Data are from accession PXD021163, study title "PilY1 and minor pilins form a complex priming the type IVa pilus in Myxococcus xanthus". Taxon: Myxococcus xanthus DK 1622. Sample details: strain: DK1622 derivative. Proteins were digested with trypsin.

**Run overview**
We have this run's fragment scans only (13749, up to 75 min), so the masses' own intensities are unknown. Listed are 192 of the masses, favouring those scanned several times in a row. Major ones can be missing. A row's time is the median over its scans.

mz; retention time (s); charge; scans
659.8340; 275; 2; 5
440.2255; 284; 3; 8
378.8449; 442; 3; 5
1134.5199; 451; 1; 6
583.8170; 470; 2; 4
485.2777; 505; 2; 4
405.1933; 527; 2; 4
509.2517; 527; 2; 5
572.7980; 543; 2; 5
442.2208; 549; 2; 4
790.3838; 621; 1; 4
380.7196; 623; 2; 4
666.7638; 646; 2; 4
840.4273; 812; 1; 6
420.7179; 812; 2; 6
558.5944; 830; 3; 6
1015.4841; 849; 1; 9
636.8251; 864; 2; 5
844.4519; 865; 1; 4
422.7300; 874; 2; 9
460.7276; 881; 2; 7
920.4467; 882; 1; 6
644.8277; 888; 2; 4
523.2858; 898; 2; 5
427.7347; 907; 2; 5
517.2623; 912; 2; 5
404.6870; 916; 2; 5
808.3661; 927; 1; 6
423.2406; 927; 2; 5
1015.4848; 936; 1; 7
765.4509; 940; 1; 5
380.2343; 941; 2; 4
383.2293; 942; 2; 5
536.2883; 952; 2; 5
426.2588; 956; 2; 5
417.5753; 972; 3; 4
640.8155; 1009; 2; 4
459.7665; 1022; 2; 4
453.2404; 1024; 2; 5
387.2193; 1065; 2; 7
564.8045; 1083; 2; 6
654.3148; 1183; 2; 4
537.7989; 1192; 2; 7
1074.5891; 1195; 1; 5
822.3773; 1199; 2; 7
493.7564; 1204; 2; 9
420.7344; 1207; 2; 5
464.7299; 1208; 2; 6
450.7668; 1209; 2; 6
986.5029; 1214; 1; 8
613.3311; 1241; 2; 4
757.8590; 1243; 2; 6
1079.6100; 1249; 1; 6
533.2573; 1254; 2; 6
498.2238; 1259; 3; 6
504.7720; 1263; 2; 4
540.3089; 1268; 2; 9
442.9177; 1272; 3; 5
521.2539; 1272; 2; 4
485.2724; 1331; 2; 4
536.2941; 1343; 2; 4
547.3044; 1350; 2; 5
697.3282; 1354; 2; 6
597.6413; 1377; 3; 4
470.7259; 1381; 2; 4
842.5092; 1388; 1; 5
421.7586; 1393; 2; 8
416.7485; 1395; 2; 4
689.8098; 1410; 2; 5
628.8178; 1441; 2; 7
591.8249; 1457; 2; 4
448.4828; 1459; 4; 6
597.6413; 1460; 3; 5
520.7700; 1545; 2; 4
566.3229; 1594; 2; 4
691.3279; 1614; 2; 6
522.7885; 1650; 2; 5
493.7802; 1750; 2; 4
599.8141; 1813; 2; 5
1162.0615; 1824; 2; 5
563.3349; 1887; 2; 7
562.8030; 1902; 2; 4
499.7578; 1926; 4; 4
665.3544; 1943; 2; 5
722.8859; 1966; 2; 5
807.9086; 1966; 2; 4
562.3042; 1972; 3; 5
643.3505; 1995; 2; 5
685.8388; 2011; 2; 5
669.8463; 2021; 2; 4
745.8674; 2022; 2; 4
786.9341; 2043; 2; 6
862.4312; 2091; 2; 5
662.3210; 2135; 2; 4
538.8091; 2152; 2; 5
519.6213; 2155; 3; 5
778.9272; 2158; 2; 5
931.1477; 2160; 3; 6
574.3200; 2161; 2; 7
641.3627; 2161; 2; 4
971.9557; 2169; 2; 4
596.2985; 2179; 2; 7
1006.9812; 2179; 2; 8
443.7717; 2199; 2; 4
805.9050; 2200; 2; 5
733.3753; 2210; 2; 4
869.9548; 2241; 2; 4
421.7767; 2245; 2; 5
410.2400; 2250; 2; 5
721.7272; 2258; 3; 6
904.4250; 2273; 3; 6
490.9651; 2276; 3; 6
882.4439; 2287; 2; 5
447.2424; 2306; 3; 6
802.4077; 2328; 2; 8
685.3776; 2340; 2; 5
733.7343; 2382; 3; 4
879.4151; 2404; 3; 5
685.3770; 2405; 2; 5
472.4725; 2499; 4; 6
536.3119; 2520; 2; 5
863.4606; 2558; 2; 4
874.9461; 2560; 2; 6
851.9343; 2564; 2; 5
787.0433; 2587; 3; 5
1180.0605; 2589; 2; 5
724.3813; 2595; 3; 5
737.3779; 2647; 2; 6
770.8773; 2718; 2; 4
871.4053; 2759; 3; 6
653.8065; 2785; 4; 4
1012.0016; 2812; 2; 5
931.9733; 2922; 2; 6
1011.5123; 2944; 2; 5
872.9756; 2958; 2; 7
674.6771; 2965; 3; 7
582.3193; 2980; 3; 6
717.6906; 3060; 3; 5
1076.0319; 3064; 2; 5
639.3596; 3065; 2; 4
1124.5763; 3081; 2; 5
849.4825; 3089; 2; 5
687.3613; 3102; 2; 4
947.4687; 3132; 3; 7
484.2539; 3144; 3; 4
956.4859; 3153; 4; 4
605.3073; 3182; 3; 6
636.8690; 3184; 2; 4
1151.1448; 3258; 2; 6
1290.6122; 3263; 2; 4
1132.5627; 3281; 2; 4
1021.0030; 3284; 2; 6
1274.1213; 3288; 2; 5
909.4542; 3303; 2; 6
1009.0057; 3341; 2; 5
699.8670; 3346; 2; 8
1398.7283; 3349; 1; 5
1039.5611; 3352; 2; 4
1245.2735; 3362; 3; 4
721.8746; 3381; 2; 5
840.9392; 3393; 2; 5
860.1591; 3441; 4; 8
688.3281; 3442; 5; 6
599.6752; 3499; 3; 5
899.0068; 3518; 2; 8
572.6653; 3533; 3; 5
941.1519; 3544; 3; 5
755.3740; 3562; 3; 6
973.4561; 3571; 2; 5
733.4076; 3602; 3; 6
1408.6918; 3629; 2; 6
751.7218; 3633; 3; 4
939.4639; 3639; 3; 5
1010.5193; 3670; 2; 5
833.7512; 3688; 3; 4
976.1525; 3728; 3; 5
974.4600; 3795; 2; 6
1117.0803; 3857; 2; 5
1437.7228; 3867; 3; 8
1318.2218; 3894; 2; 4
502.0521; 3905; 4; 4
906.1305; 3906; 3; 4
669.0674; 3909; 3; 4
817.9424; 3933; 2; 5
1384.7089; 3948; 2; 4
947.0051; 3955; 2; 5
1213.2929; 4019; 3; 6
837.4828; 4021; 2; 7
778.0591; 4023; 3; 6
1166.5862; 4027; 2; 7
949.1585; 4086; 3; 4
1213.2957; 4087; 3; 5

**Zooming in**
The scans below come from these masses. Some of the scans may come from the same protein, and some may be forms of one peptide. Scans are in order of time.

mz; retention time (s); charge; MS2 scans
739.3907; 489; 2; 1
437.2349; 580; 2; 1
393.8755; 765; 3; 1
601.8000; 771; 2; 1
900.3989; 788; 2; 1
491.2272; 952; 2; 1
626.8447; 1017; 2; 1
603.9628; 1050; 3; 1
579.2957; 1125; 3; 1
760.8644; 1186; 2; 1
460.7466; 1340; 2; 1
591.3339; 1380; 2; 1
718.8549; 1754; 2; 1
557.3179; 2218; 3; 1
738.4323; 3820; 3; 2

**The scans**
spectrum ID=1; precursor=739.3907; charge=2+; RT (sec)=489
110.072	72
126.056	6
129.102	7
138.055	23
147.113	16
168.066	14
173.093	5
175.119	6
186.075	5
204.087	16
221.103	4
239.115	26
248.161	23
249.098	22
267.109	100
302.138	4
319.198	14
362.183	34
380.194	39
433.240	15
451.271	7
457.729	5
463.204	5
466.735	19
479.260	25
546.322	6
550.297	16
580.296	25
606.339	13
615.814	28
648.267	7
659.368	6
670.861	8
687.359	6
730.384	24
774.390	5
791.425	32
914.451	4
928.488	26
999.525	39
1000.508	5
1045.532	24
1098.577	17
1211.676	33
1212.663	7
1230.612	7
Peptide: HELVAHSSAINATK
Estimated probability: 99%
Next best: nothing close
From: WD domain G-beta repeat protein (MXAN_3792, Q1D5U9)
Matched peaks:
b2	267.11
imm. H	110.07
y10	999.53
b3	380.19
b3-H2O	362.18
y12	1211.68
y8	791.43
b12++	615.81
a2	239.12
y9	928.49
b11++	580.30
b4	479.26
b10	1045.53
precursor-H2O++	730.38
y2	248.16
b2-H2O	249.10
b9++	466.74
y11	1098.58
b5	550.30
y1	147.11
y4	433.24
y3	319.20
y12++	606.34
y13++	670.86
y1-H2O	129.10
b12	1230.61
y5	546.32
b6	687.36
b9-H2O++	457.73
b7	774.39
int AT	173.09
b9-H2O	914.45

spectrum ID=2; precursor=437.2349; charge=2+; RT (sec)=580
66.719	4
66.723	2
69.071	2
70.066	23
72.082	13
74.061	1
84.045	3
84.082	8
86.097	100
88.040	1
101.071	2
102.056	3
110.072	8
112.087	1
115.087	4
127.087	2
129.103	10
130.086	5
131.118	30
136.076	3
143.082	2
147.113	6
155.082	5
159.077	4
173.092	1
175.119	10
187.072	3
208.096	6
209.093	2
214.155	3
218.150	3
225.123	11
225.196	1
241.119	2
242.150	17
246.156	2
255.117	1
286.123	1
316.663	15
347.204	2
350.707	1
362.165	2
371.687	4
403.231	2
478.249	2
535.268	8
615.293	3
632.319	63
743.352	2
Peptide: IQPGMTAR
Estimated probability: 99%
Next best: nothing close
From: Efflux transporter, RND family, MFP subunit (MXAN_3904, Q1D5I9)
Matched peaks:
imm. L/I	86.10
y6	632.32
imm. P	70.07
b2	242.15
y6++	316.66
b2-NH3	225.12
y1	175.12
y5	535.27
int PG	155.08
y7-H2O++	371.69
imm. Q-NH3	84.05
y6-NH3	615.29
a2	214.16
y4	478.25
y3	347.20
y7-NH3	743.35
y2	246.16
imm. Q	101.07
int PG-CO	127.09
int PGM	286.12
imm. R-NH3	112.09
int TA	173.09
imm. T	74.06

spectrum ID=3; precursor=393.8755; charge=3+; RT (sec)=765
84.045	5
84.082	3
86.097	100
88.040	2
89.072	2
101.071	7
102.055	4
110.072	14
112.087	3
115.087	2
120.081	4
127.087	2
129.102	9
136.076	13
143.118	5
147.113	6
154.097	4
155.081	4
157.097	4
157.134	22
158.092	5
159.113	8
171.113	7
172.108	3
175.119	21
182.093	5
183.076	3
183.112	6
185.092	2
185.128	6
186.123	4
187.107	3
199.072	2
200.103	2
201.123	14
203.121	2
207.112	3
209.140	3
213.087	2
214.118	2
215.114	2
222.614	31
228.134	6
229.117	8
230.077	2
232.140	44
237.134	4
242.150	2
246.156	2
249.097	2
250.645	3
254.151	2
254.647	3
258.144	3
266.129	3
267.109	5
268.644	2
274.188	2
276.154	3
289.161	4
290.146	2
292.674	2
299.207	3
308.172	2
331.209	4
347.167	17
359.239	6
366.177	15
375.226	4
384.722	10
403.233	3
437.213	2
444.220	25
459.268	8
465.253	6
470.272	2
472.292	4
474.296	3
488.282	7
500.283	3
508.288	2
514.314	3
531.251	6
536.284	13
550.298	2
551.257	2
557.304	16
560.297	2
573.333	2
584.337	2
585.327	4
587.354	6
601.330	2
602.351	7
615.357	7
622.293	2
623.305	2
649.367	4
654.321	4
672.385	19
Peptide: VEHVALSPDGR
Estimated probability: 99%
Next best: nothing close
From: WD domain G-beta repeat protein (MXAN_3792, Q1D5U9)
Matched peaks:
imm. L/I	86.10
y2	232.14
y4++	222.61
y4	444.22
int AL-CO	157.13
y1	175.12
y3	347.17
b3	366.18
a2	201.12
imm. H	110.07
b5	536.28
b2	229.12
int VA	171.11
int AL	185.13
y5	531.25
y1-NH3	158.09
int VA-CO	143.12
imm. E-H2O	84.05
int EH	267.11
b6	649.37
int HV	237.13
imm. E	102.06
int SP-CO	157.10
imm. R-NH3	112.09
y5++	266.13
int HV-CO	209.14
int EHVA	437.21
int PD	213.09
y2-NH3	215.11
imm. D	88.04
a5	508.29
int SP	185.09
int EH-H2O	249.10
int HVA	308.17
b5++	268.64

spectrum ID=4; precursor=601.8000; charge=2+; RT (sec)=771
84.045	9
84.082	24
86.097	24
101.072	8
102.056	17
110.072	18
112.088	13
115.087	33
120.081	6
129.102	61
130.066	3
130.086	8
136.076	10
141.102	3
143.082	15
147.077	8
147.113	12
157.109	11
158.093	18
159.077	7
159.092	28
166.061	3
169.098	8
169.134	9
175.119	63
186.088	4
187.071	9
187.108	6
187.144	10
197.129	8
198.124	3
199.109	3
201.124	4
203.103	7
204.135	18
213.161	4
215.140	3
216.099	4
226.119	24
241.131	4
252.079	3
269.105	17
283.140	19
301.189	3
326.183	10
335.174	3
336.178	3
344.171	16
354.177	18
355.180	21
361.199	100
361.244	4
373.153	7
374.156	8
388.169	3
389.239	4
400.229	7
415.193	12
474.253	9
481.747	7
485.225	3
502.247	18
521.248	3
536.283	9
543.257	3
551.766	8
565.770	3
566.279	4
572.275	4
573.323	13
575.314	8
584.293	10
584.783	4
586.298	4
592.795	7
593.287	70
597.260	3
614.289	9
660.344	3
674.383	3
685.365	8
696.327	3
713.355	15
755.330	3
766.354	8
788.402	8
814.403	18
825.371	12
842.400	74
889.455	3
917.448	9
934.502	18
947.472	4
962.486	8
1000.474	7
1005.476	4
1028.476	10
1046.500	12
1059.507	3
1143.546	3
Peptide: REEQAVEWR
Estimated probability: 99%
Next best: nothing close
From: WD domain G-beta repeat protein (MXAN_3792, Q1D5U9)
Matched peaks:
y2	361.20
b7	842.40
precursor-NH3++	593.29
y1	175.12
imm. W	159.09
y1-NH3	158.09
a7	814.40
imm. E	102.06
y2-NH3	344.17
b6	713.36
imm. R-NH3	112.09
b7-NH3	825.37
b3	415.19
y8	1046.50
y1-H2O	157.11
b8	1028.48
imm. E-H2O	84.05
b5	614.29
y7	917.45
y6	788.40
imm. Q	101.07
a6	685.37
precursor-H2O++	592.80
y4-NH3	572.28
a5	586.30
b6-NH3	696.33
b5-NH3	597.26
y5	660.34
b4	543.26

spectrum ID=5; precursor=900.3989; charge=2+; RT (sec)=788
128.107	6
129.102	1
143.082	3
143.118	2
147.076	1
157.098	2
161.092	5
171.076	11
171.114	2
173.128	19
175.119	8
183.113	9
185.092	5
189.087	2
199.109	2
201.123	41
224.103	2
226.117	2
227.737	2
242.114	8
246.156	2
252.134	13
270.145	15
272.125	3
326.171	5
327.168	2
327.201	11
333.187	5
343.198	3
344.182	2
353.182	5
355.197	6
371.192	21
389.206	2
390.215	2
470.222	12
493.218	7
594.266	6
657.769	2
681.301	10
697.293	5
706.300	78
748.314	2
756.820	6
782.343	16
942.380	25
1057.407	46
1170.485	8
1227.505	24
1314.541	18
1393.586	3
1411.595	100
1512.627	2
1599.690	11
Peptide: VTSTPSGIDC(+57.02)TSTC(+57.02)SAR
Estimated probability: 99%
Next best: nothing close
From: WD domain G-beta repeat protein (MXAN_3792, Q1D5U9)
Matched peaks:
y13	1411.60
y13++	706.30
y9	1057.41
b2	201.12
y8	942.38
y11	1227.51
b4-H2O	371.19
a2	173.13
y12	1314.54
y7	782.34
b3-H2O	270.15
int PSGID	470.22
int TS-H2O	171.08
y15	1599.69
y6	681.30
b2-H2O	183.11
int PSG	242.11
y10	1170.49
y1	175.12
y4	493.22
int PSGI	355.20
y14++	756.82
y5	594.27
y13-H2O++	697.29
int TS-CO	161.09
y3	333.19
int PS	185.09
y13-H2O	1393.59
int PSG-H2O	224.10
y14-NH3++	748.31
y14	1512.63
int PS-CO	157.10
y2	246.16
int TS	189.09
y12++	657.77
b4	389.21
int GI-CO	143.12
int TP	199.11
int GI	171.11

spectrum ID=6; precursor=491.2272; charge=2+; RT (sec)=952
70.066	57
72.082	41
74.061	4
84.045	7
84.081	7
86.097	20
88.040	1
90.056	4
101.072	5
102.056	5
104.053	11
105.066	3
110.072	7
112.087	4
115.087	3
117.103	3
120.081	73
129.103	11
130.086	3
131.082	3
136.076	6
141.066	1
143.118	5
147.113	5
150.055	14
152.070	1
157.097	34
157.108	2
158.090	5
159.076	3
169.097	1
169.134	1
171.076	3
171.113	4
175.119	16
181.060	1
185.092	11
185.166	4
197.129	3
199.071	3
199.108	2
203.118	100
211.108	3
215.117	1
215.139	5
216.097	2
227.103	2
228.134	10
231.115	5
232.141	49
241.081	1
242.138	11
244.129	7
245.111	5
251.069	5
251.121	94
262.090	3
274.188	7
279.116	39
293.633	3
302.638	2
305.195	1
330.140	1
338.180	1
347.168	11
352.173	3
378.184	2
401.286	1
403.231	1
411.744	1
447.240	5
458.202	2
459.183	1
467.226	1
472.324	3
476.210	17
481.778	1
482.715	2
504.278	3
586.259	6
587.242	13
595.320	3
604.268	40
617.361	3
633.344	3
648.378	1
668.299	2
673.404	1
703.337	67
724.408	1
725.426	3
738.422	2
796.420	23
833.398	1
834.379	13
Peptide: FMVQEDGR
Estimated probability: 99%
Next best: nothing close
From: Membrane protein, TerC family (MXAN_1535, Q1DC36)
Matched peaks:
a2	251.12
imm. F	120.08
y6	703.34
y2	232.14
imm. V	72.08
y5	604.27
b2	279.12
y4	476.21
y1	175.12
y5-NH3	587.24
y7	834.38
imm. M	104.05
y3	347.17
int VQ	228.13
imm. E-H2O	84.05
y5-H2O	586.26
imm. E	102.06
imm. Q	101.07
int MV	231.12
y1-NH3	158.09
imm. R-NH3	112.09
y5-H2O++	293.63
y6++	352.17
precursor-NH3++	482.72
b3	378.18
y5++	302.64
y4-H2O	458.20
y1-H2O	157.11
y2-NH3	215.12
imm. D	88.04
y4-NH3	459.18
y3-NH3	330.14

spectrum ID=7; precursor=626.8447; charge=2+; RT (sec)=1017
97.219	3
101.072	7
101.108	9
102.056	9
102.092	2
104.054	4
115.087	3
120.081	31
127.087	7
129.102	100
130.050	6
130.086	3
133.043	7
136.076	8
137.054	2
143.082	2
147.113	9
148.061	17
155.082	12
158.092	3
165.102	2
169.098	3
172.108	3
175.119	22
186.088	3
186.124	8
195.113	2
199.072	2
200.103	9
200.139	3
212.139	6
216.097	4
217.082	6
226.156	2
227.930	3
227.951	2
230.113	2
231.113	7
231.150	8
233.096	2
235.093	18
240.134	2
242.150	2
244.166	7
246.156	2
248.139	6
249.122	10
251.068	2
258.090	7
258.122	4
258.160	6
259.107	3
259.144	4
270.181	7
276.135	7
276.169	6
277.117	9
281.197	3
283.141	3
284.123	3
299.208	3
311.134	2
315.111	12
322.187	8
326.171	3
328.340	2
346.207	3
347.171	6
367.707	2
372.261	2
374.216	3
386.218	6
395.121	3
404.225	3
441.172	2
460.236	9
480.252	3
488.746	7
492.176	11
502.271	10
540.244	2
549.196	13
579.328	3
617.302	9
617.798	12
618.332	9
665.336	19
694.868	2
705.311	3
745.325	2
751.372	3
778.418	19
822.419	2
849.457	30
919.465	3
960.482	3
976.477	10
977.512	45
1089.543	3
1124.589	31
Peptide: KFQALYQQAR
Estimated probability: 99%
Next best: nothing close
From: Transporter (MXAN_3744, Q1D5Z7)
Matched peaks:
y8	977.51
imm. F	120.08
y9	1124.59
y7	849.46
y1	175.12
y5	665.34
y6	778.42
y4	502.27
precursor-NH3++	618.33
a1	101.11
imm. Y	136.08
imm. Q	101.07
b2-H2O	258.16
b2	276.17
b3-H2O	386.22
int FQA	347.17
b2-NH3	259.14
y8-NH3	960.48
y1-NH3	158.09
b3	404.23
y3	374.22
y2	246.16

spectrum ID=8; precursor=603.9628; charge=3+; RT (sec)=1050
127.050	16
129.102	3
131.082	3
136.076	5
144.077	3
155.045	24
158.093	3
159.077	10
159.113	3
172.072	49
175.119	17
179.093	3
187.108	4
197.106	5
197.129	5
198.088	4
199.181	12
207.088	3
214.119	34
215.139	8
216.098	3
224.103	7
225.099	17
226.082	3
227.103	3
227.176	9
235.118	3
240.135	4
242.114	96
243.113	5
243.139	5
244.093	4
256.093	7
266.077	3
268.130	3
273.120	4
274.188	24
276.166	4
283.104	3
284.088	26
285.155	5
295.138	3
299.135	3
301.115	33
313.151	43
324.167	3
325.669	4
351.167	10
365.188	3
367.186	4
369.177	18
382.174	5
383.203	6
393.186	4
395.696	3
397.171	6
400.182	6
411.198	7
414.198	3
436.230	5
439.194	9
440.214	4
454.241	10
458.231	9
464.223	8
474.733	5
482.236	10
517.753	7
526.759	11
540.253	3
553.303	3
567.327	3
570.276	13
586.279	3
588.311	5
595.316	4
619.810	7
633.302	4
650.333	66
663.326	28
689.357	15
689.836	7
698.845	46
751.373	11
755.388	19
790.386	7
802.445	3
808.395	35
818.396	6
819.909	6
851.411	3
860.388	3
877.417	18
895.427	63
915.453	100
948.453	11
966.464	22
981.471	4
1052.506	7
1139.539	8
Peptide: GNELASVSHPETGGAEVR
Estimated probability: 99%
Next best: nothing close
From: WD domain G-beta repeat protein (MXAN_3792, Q1D5U9)
Matched peaks:
y9	915.45
b9	895.43
b2	172.07
y14++	698.85
b3	301.12
y13++	663.33
b3-NH3	284.09
y2	274.19
b2-NH3	155.05
y15++	755.39
b9-H2O	877.42
int SH	225.10
y1	175.12
y7	689.36
y11++	570.28
y10++	526.76
int AS	159.08
y9++	458.23
y11	1139.54
int SVSH	411.20
y10	1052.51
y10-H2O++	517.75
y12++	619.81
y14-H2O++	689.84
b4-NH3	397.17
y8	818.40
y16++	819.91
y6	588.31
int NE	244.09
int TGG-H2O	198.09
int SV	187.11
a3	273.12
int PE	227.10
int NE-H2O	226.08
y1-NH3	158.09
b4	414.20
int VSH	324.17
a2	144.08
int SV-CO	159.11
int TGG	216.10
int SH-H2O	207.09
int HP	235.12
b3-H2O	283.10
int AS-CO	131.08

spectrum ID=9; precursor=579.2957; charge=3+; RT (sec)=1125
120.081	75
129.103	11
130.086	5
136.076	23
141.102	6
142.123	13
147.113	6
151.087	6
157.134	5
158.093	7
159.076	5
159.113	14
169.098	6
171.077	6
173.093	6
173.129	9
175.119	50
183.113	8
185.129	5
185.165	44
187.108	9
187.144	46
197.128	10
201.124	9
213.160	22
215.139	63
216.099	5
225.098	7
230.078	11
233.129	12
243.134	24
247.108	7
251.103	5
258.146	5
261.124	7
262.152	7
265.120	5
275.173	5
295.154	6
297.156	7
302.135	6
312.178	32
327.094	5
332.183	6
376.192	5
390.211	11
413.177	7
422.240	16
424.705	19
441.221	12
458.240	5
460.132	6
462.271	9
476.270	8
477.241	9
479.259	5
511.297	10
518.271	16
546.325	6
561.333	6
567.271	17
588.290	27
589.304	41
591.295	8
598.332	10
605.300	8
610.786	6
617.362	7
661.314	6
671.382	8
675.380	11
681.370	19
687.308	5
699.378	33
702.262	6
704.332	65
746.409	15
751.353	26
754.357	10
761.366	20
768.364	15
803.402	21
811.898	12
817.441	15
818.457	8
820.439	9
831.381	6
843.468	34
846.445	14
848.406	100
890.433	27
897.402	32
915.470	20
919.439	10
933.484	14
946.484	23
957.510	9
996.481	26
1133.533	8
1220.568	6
Peptide: RPASVSTFSVDAQQSR
Estimated probability: 99%
Next best: nothing close
From: WD domain G-beta repeat protein (MXAN_3792, Q1D5U9)
Matched peaks:
imm. F	120.08
y6	704.33
y1	175.12
y5	589.30
b7	699.38
y8	890.43
y7	803.40
b9-H2O	915.47
b7-H2O	681.37
y4	518.27
b9	933.48
b8	846.45
y3	390.21
b5	511.30
b6	598.33
a8	818.46
a7	671.38
y1-NH3	158.09
y2	262.15
int SVD	302.14
y5++	295.15
int ASV	258.15
b9-H2O++	458.24
y6-NH3	687.31
Probably mixed in: VLEAEASAIQK [z=2] - y1 147.11, b2 213.16, y2 275.17, y5 546.33, y6 617.36, y7 746.41, y8 817.44, y9 946.48

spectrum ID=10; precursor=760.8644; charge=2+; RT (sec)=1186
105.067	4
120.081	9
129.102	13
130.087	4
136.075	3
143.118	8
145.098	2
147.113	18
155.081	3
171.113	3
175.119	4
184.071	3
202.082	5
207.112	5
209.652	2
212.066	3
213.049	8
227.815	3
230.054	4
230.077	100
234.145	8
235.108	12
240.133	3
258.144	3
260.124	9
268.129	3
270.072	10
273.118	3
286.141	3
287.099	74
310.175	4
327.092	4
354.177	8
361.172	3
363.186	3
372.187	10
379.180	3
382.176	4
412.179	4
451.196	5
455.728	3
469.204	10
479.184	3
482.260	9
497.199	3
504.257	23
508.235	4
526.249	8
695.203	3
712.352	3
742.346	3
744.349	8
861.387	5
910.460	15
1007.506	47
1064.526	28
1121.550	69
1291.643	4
Peptide: NDGLGGPPTTEATYK
Estimated probability: 99%
Next best: nothing close
From: Transporter (MXAN_3744, Q1D5Z7)
Matched peaks:
b2	230.08
b3	287.10
y11	1121.55
y9	1007.51
y10	1064.53
y9++	504.26
y1	147.11
y8	910.46
y1-H2O	129.10
b3-NH3	270.07
y4	482.26
int PPTTE	526.25
int GL-CO	143.12
b2-NH3	213.05
a2	202.08
y1-NH3	130.09
b4-H2O	382.18
y2	310.18
y13	1291.64
imm. Y	136.08
b2-H2O	212.07
b6-NH3	497.20
y6	712.35
y8++	455.73
int DGL	286.14
int GP	155.08
int GL	171.11

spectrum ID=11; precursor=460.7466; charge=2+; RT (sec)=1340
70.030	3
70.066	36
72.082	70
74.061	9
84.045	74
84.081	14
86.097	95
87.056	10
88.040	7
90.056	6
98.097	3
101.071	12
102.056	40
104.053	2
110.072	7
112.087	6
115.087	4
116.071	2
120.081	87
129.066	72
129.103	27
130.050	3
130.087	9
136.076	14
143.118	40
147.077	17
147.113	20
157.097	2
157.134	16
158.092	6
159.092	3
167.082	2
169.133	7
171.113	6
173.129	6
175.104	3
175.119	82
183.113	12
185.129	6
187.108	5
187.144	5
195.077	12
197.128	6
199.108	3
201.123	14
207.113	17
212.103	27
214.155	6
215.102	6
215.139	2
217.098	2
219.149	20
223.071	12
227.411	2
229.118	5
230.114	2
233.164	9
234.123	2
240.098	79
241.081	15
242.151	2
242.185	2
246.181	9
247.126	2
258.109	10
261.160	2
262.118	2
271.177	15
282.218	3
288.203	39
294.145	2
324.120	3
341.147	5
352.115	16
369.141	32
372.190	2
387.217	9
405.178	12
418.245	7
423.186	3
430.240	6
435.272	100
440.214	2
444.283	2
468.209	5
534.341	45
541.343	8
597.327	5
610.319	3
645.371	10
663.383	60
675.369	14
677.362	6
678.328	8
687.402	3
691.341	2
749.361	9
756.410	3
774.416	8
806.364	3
Peptide: EQEVFIR
Estimated probability: 99%
Next best: nothing close
From: Transporter (MXAN_3744, Q1D5Z7)
Matched peaks:
y3	435.27
imm. L/I	86.10
imm. F	120.08
y1	175.12
b2-H2O	240.10
imm. E-H2O	84.05
imm. V	72.08
y5	663.38
y4	534.34
a1	102.06
y2	288.20
b3-H2O	369.14
b2-NH3	241.08
y2-NH3	271.18
int EV-CO	201.12
imm. Q	101.07
b2	258.11
y5-H2O	645.37
int FI-CO	233.16
y6-H2O++	387.22
y6-NH3	774.42
y3-NH3	418.25
y1-NH3	158.09
imm. R-NH3	112.09
int EV	229.12
b4-H2O	468.21
a2	230.11
int FI	261.16

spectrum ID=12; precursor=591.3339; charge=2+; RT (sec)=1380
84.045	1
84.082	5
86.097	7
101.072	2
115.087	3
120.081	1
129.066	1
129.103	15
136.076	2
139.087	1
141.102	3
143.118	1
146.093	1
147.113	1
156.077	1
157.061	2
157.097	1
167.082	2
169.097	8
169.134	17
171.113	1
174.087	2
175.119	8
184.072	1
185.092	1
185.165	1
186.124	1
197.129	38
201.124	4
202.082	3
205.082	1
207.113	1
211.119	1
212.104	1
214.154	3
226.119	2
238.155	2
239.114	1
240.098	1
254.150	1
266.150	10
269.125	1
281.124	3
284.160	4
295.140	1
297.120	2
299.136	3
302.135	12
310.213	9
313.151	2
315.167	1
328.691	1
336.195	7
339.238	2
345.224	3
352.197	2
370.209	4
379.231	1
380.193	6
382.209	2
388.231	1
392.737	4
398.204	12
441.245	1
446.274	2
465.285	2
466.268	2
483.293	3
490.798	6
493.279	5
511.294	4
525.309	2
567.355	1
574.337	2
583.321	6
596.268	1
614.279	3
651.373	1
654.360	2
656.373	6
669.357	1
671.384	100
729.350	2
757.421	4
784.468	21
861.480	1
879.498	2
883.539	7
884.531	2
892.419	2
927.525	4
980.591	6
Peptide: GGSPVIPQTAVR
Estimated probability: 99%
Next best: nothing close
From: Efflux transporter, RND family, MFP subunit (MXAN_3904, Q1D5I9)
Matched peaks:
y6	671.38
int PV	197.13
y7	784.47
int PV-CO	169.13
b5	398.20
int SPV-H2O	266.15
int PVI	310.21
y1	175.12
imm. L/I	86.10
y8	883.54
y6++	336.20
b5-H2O	380.19
y9++	490.80
y9	980.59
b6-H2O	493.28
int SPV	284.16
y7++	392.74
a5	370.21
b3	202.08
b4	299.14
b4-H2O	281.12
y3	345.22
y6-NH3	654.36
y5	574.34
y4	446.27
imm. Q	101.07
int SP-H2O	167.08
y10-H2O++	525.31
int PQ	226.12
a3	174.09
imm. Q-NH3	84.05
int SP	185.09
int AV	171.11
int AV-CO	143.12
int SP-CO	157.10
b3-H2O	184.07

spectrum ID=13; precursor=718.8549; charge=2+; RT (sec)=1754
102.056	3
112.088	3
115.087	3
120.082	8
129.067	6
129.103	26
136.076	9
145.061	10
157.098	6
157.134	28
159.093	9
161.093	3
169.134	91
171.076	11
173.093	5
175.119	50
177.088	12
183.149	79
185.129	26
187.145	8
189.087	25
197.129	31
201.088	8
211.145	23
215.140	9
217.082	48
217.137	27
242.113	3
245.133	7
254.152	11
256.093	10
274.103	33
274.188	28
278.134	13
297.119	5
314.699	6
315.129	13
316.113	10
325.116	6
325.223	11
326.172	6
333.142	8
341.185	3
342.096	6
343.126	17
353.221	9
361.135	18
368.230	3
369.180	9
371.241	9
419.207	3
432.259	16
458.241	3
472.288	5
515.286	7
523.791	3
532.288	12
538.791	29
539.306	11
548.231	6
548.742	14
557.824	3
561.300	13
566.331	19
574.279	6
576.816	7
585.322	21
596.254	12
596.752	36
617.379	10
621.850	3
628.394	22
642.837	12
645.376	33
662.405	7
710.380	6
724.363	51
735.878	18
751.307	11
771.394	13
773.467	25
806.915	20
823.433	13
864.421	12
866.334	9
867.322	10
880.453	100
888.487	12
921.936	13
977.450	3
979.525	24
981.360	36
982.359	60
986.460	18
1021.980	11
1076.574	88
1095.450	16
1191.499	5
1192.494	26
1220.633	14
Peptide: TDGSPVGVYESAVR
Estimated probability: 99%
Next best: nothing close
From: RDD family protein (MXAN_3116, Q1D7Q4)
Matched peaks:
y8	880.45
y10	1076.57
y6	724.36
y1	175.12
b2	217.08
b3	274.10
y10++	538.79
y2	274.19
a2	189.09
y9	979.53
b4	361.14
b4-H2O	343.13
y4	432.26
y12	1220.63
y7	823.43
y5	561.30
int PVG	254.15
b3-H2O	256.09
imm. Y	136.08
int PVGV	353.22
a4	333.14
imm. R-NH3	112.09
int GSPV	341.19
int GSP	242.11
imm. E	102.06

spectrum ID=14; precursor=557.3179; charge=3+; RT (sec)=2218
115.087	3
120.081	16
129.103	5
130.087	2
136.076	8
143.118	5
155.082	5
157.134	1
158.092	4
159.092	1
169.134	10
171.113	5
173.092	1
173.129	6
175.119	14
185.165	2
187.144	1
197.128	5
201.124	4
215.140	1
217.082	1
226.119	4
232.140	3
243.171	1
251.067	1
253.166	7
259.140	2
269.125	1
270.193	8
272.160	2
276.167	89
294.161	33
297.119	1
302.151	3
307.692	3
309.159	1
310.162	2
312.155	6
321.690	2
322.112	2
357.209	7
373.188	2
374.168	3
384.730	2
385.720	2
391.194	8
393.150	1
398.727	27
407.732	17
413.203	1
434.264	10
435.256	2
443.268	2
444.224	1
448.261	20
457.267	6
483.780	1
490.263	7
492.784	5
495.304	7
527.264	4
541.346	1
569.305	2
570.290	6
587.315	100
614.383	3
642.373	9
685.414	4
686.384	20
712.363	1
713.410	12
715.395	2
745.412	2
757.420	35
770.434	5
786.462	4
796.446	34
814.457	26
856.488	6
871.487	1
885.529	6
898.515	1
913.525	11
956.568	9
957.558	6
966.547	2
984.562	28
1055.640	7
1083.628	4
Peptide: LRPGAFATVAVPVDTR
Estimated probability: 99%
Next best: nothing close
From: Efflux transporter, RND family, MFP subunit (MXAN_3904, Q1D5I9)
Matched peaks:
y5	587.32
y2	276.17
y7	757.42
b8-H2O	796.45
y5++	294.16
b10	984.56
b8-H2O++	398.73
b8	814.46
b9-H2O++	448.26
y6	686.38
b8++	407.73
imm. F	120.08
y1	175.12
b7	713.41
b9	913.53
int VP-CO	169.13
b6	642.37
a10	956.57
b2	270.19
y3	391.19
y4	490.26
b2-NH3	253.17
a11	1055.64
b7++	357.21
b5	495.30
b9++	457.27
int PVD	312.16
y5-NH3	570.29
a9	885.53
y8	856.49
int TV-CO	173.13
int VA	171.11
int PG	155.08
b10++	492.78
int VP	197.13
int VA-CO	143.12
a7	685.41
b11	1083.63
a8	786.46
int TV	201.12
y1-NH3	158.09
int PGA	226.12
y3-NH3	374.17
y2-NH3	259.14
int ATV	272.16
b10-H2O	966.55
b6++	321.69
y5-H2O	569.31
y3-H2O	373.19
int PVDT	413.20
b10-H2O++	483.78
int AT	173.09
int PGAFA	444.22
int DT	217.08

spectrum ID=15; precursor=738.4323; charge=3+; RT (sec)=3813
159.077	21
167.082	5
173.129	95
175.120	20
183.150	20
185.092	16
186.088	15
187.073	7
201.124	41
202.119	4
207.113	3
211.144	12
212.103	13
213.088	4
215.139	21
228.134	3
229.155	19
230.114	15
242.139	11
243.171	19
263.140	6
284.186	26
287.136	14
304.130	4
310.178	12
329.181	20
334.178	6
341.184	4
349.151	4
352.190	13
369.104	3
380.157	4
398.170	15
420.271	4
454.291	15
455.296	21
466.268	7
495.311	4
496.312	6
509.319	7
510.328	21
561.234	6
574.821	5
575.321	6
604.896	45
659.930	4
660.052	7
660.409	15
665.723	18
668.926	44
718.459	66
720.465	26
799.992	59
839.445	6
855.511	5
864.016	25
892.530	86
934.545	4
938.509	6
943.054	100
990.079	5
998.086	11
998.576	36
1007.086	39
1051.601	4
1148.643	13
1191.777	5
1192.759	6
Peptide: TVQTGQYVQPGIVLATLLRR
Estimated probability: 90%
Next best: nothing close
From: Efflux transporter, RND family, MFP subunit (MXAN_3904, Q1D5I9)
Matched peaks:
y17++	943.05
a2	173.13
y16++	892.53
y13++	718.46
y14++	799.99
y11++	604.90
y12++	668.93
b2	201.12
y18++	1007.09
y18-NH3++	998.58
y15++	864.02
int TG	159.08
int TL	215.14
y1	175.12
b3	329.18
int QT	230.11
y12-NH3++	660.41
int GQ	186.09
int QTG	287.14
int QT-H2O	212.10
y18-H2O++	998.09
int YV	263.14
y15-NH3++	855.51
y17-NH3++	934.55
int GQY	349.15
int QT-CO	202.12
int VQ	228.13

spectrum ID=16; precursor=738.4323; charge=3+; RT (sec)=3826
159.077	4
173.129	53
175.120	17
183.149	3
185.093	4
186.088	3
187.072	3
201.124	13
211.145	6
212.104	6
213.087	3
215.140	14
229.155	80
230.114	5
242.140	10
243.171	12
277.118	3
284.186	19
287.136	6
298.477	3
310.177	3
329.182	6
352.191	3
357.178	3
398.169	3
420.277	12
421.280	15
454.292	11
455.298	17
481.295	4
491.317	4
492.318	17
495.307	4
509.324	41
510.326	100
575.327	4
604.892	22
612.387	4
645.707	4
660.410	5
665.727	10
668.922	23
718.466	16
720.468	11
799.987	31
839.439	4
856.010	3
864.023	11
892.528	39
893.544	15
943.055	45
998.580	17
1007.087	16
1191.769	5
Same precursor as scan 15 and at about the same time. Recurring here: scan 15's y11++, y12++, y13++, y14++, y15++, y16++, y17++ and y18++.
Peptide: TVQTGQYVQPGIVLATLLRR
Estimated probability: 90%
Next best: nothing close
From: Efflux transporter, RND family, MFP subunit (MXAN_3904, Q1D5I9)
Matched peaks:
a2	173.13
y17++	943.06
y16++	892.53
y14++	799.99
y12++	668.92
y11++	604.89
y1	175.12
y18-NH3++	998.58
y13++	718.47
y18++	1007.09
b2	201.12
y15++	864.02
int QTG	287.14
b3	329.18
y12-NH3++	660.41
y11-NH3	1191.77

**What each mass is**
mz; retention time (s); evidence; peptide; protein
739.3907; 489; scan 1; HELVAHSSAINATK; WD domain G-beta repeat protein (Q1D5U9)
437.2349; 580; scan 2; IQPGMTAR; Efflux transporter, RND family, MFP subunit (Q1D5I9)
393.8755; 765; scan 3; VEHVALSPDGR; WD domain G-beta repeat protein (Q1D5U9)
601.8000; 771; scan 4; REEQAVEWR; WD domain G-beta repeat protein (Q1D5U9)
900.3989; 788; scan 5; VTSTPSGIDC(+57.02)TSTC(+57.02)SAR; WD domain G-beta repeat protein (Q1D5U9)
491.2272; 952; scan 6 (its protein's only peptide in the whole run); FMVQEDGR; Membrane protein, TerC family (Q1DC36) (rests on one peptide)
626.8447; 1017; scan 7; KFQALYQQAR; Transporter (Q1D5Z7)
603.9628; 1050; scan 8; GNELASVSHPETGGAEVR; WD domain G-beta repeat protein (Q1D5U9)
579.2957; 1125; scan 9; RPASVSTFSVDAQQSR; WD domain G-beta repeat protein (Q1D5U9)
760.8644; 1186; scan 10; NDGLGGPPTTEATYK; Transporter (Q1D5Z7)
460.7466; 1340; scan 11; EQEVFIR; Transporter (Q1D5Z7)
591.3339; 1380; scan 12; GGSPVIPQTAVR; Efflux transporter, RND family, MFP subunit (Q1D5I9)
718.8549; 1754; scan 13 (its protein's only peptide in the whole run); TDGSPVGVYESAVR; RDD family protein (Q1D7Q4) (rests on one peptide)
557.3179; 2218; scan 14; LRPGAFATVAVPVDTR; Efflux transporter, RND family, MFP subunit (Q1D5I9)
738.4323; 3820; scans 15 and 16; TVQTGQYVQPGIVLATLLRR; Efflux transporter, RND family, MFP subunit (Q1D5I9)

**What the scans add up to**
- Scans 1, 3, 4, 5, 8 and 9: 6 peptides of WD domain G-beta repeat protein (MXAN_3792, Q1D5U9). These scans cover residues 121-137, 186-194, 297-314, 479-494, 498-511 and 598-608 of its 799 residues.
- Scans 2, 12, 14, 15 and 16: 4 peptides of Efflux transporter, RND family, MFP subunit (MXAN_3904, Q1D5I9). These scans cover residues 195-214, 231-238 and 281-308 of its 395 residues.
- Scans 7, 10 and 11: 3 peptides of Transporter (MXAN_3744, Q1D5Z7). These scans cover residues 178-187, 209-223 and 410-416 of its 584 residues.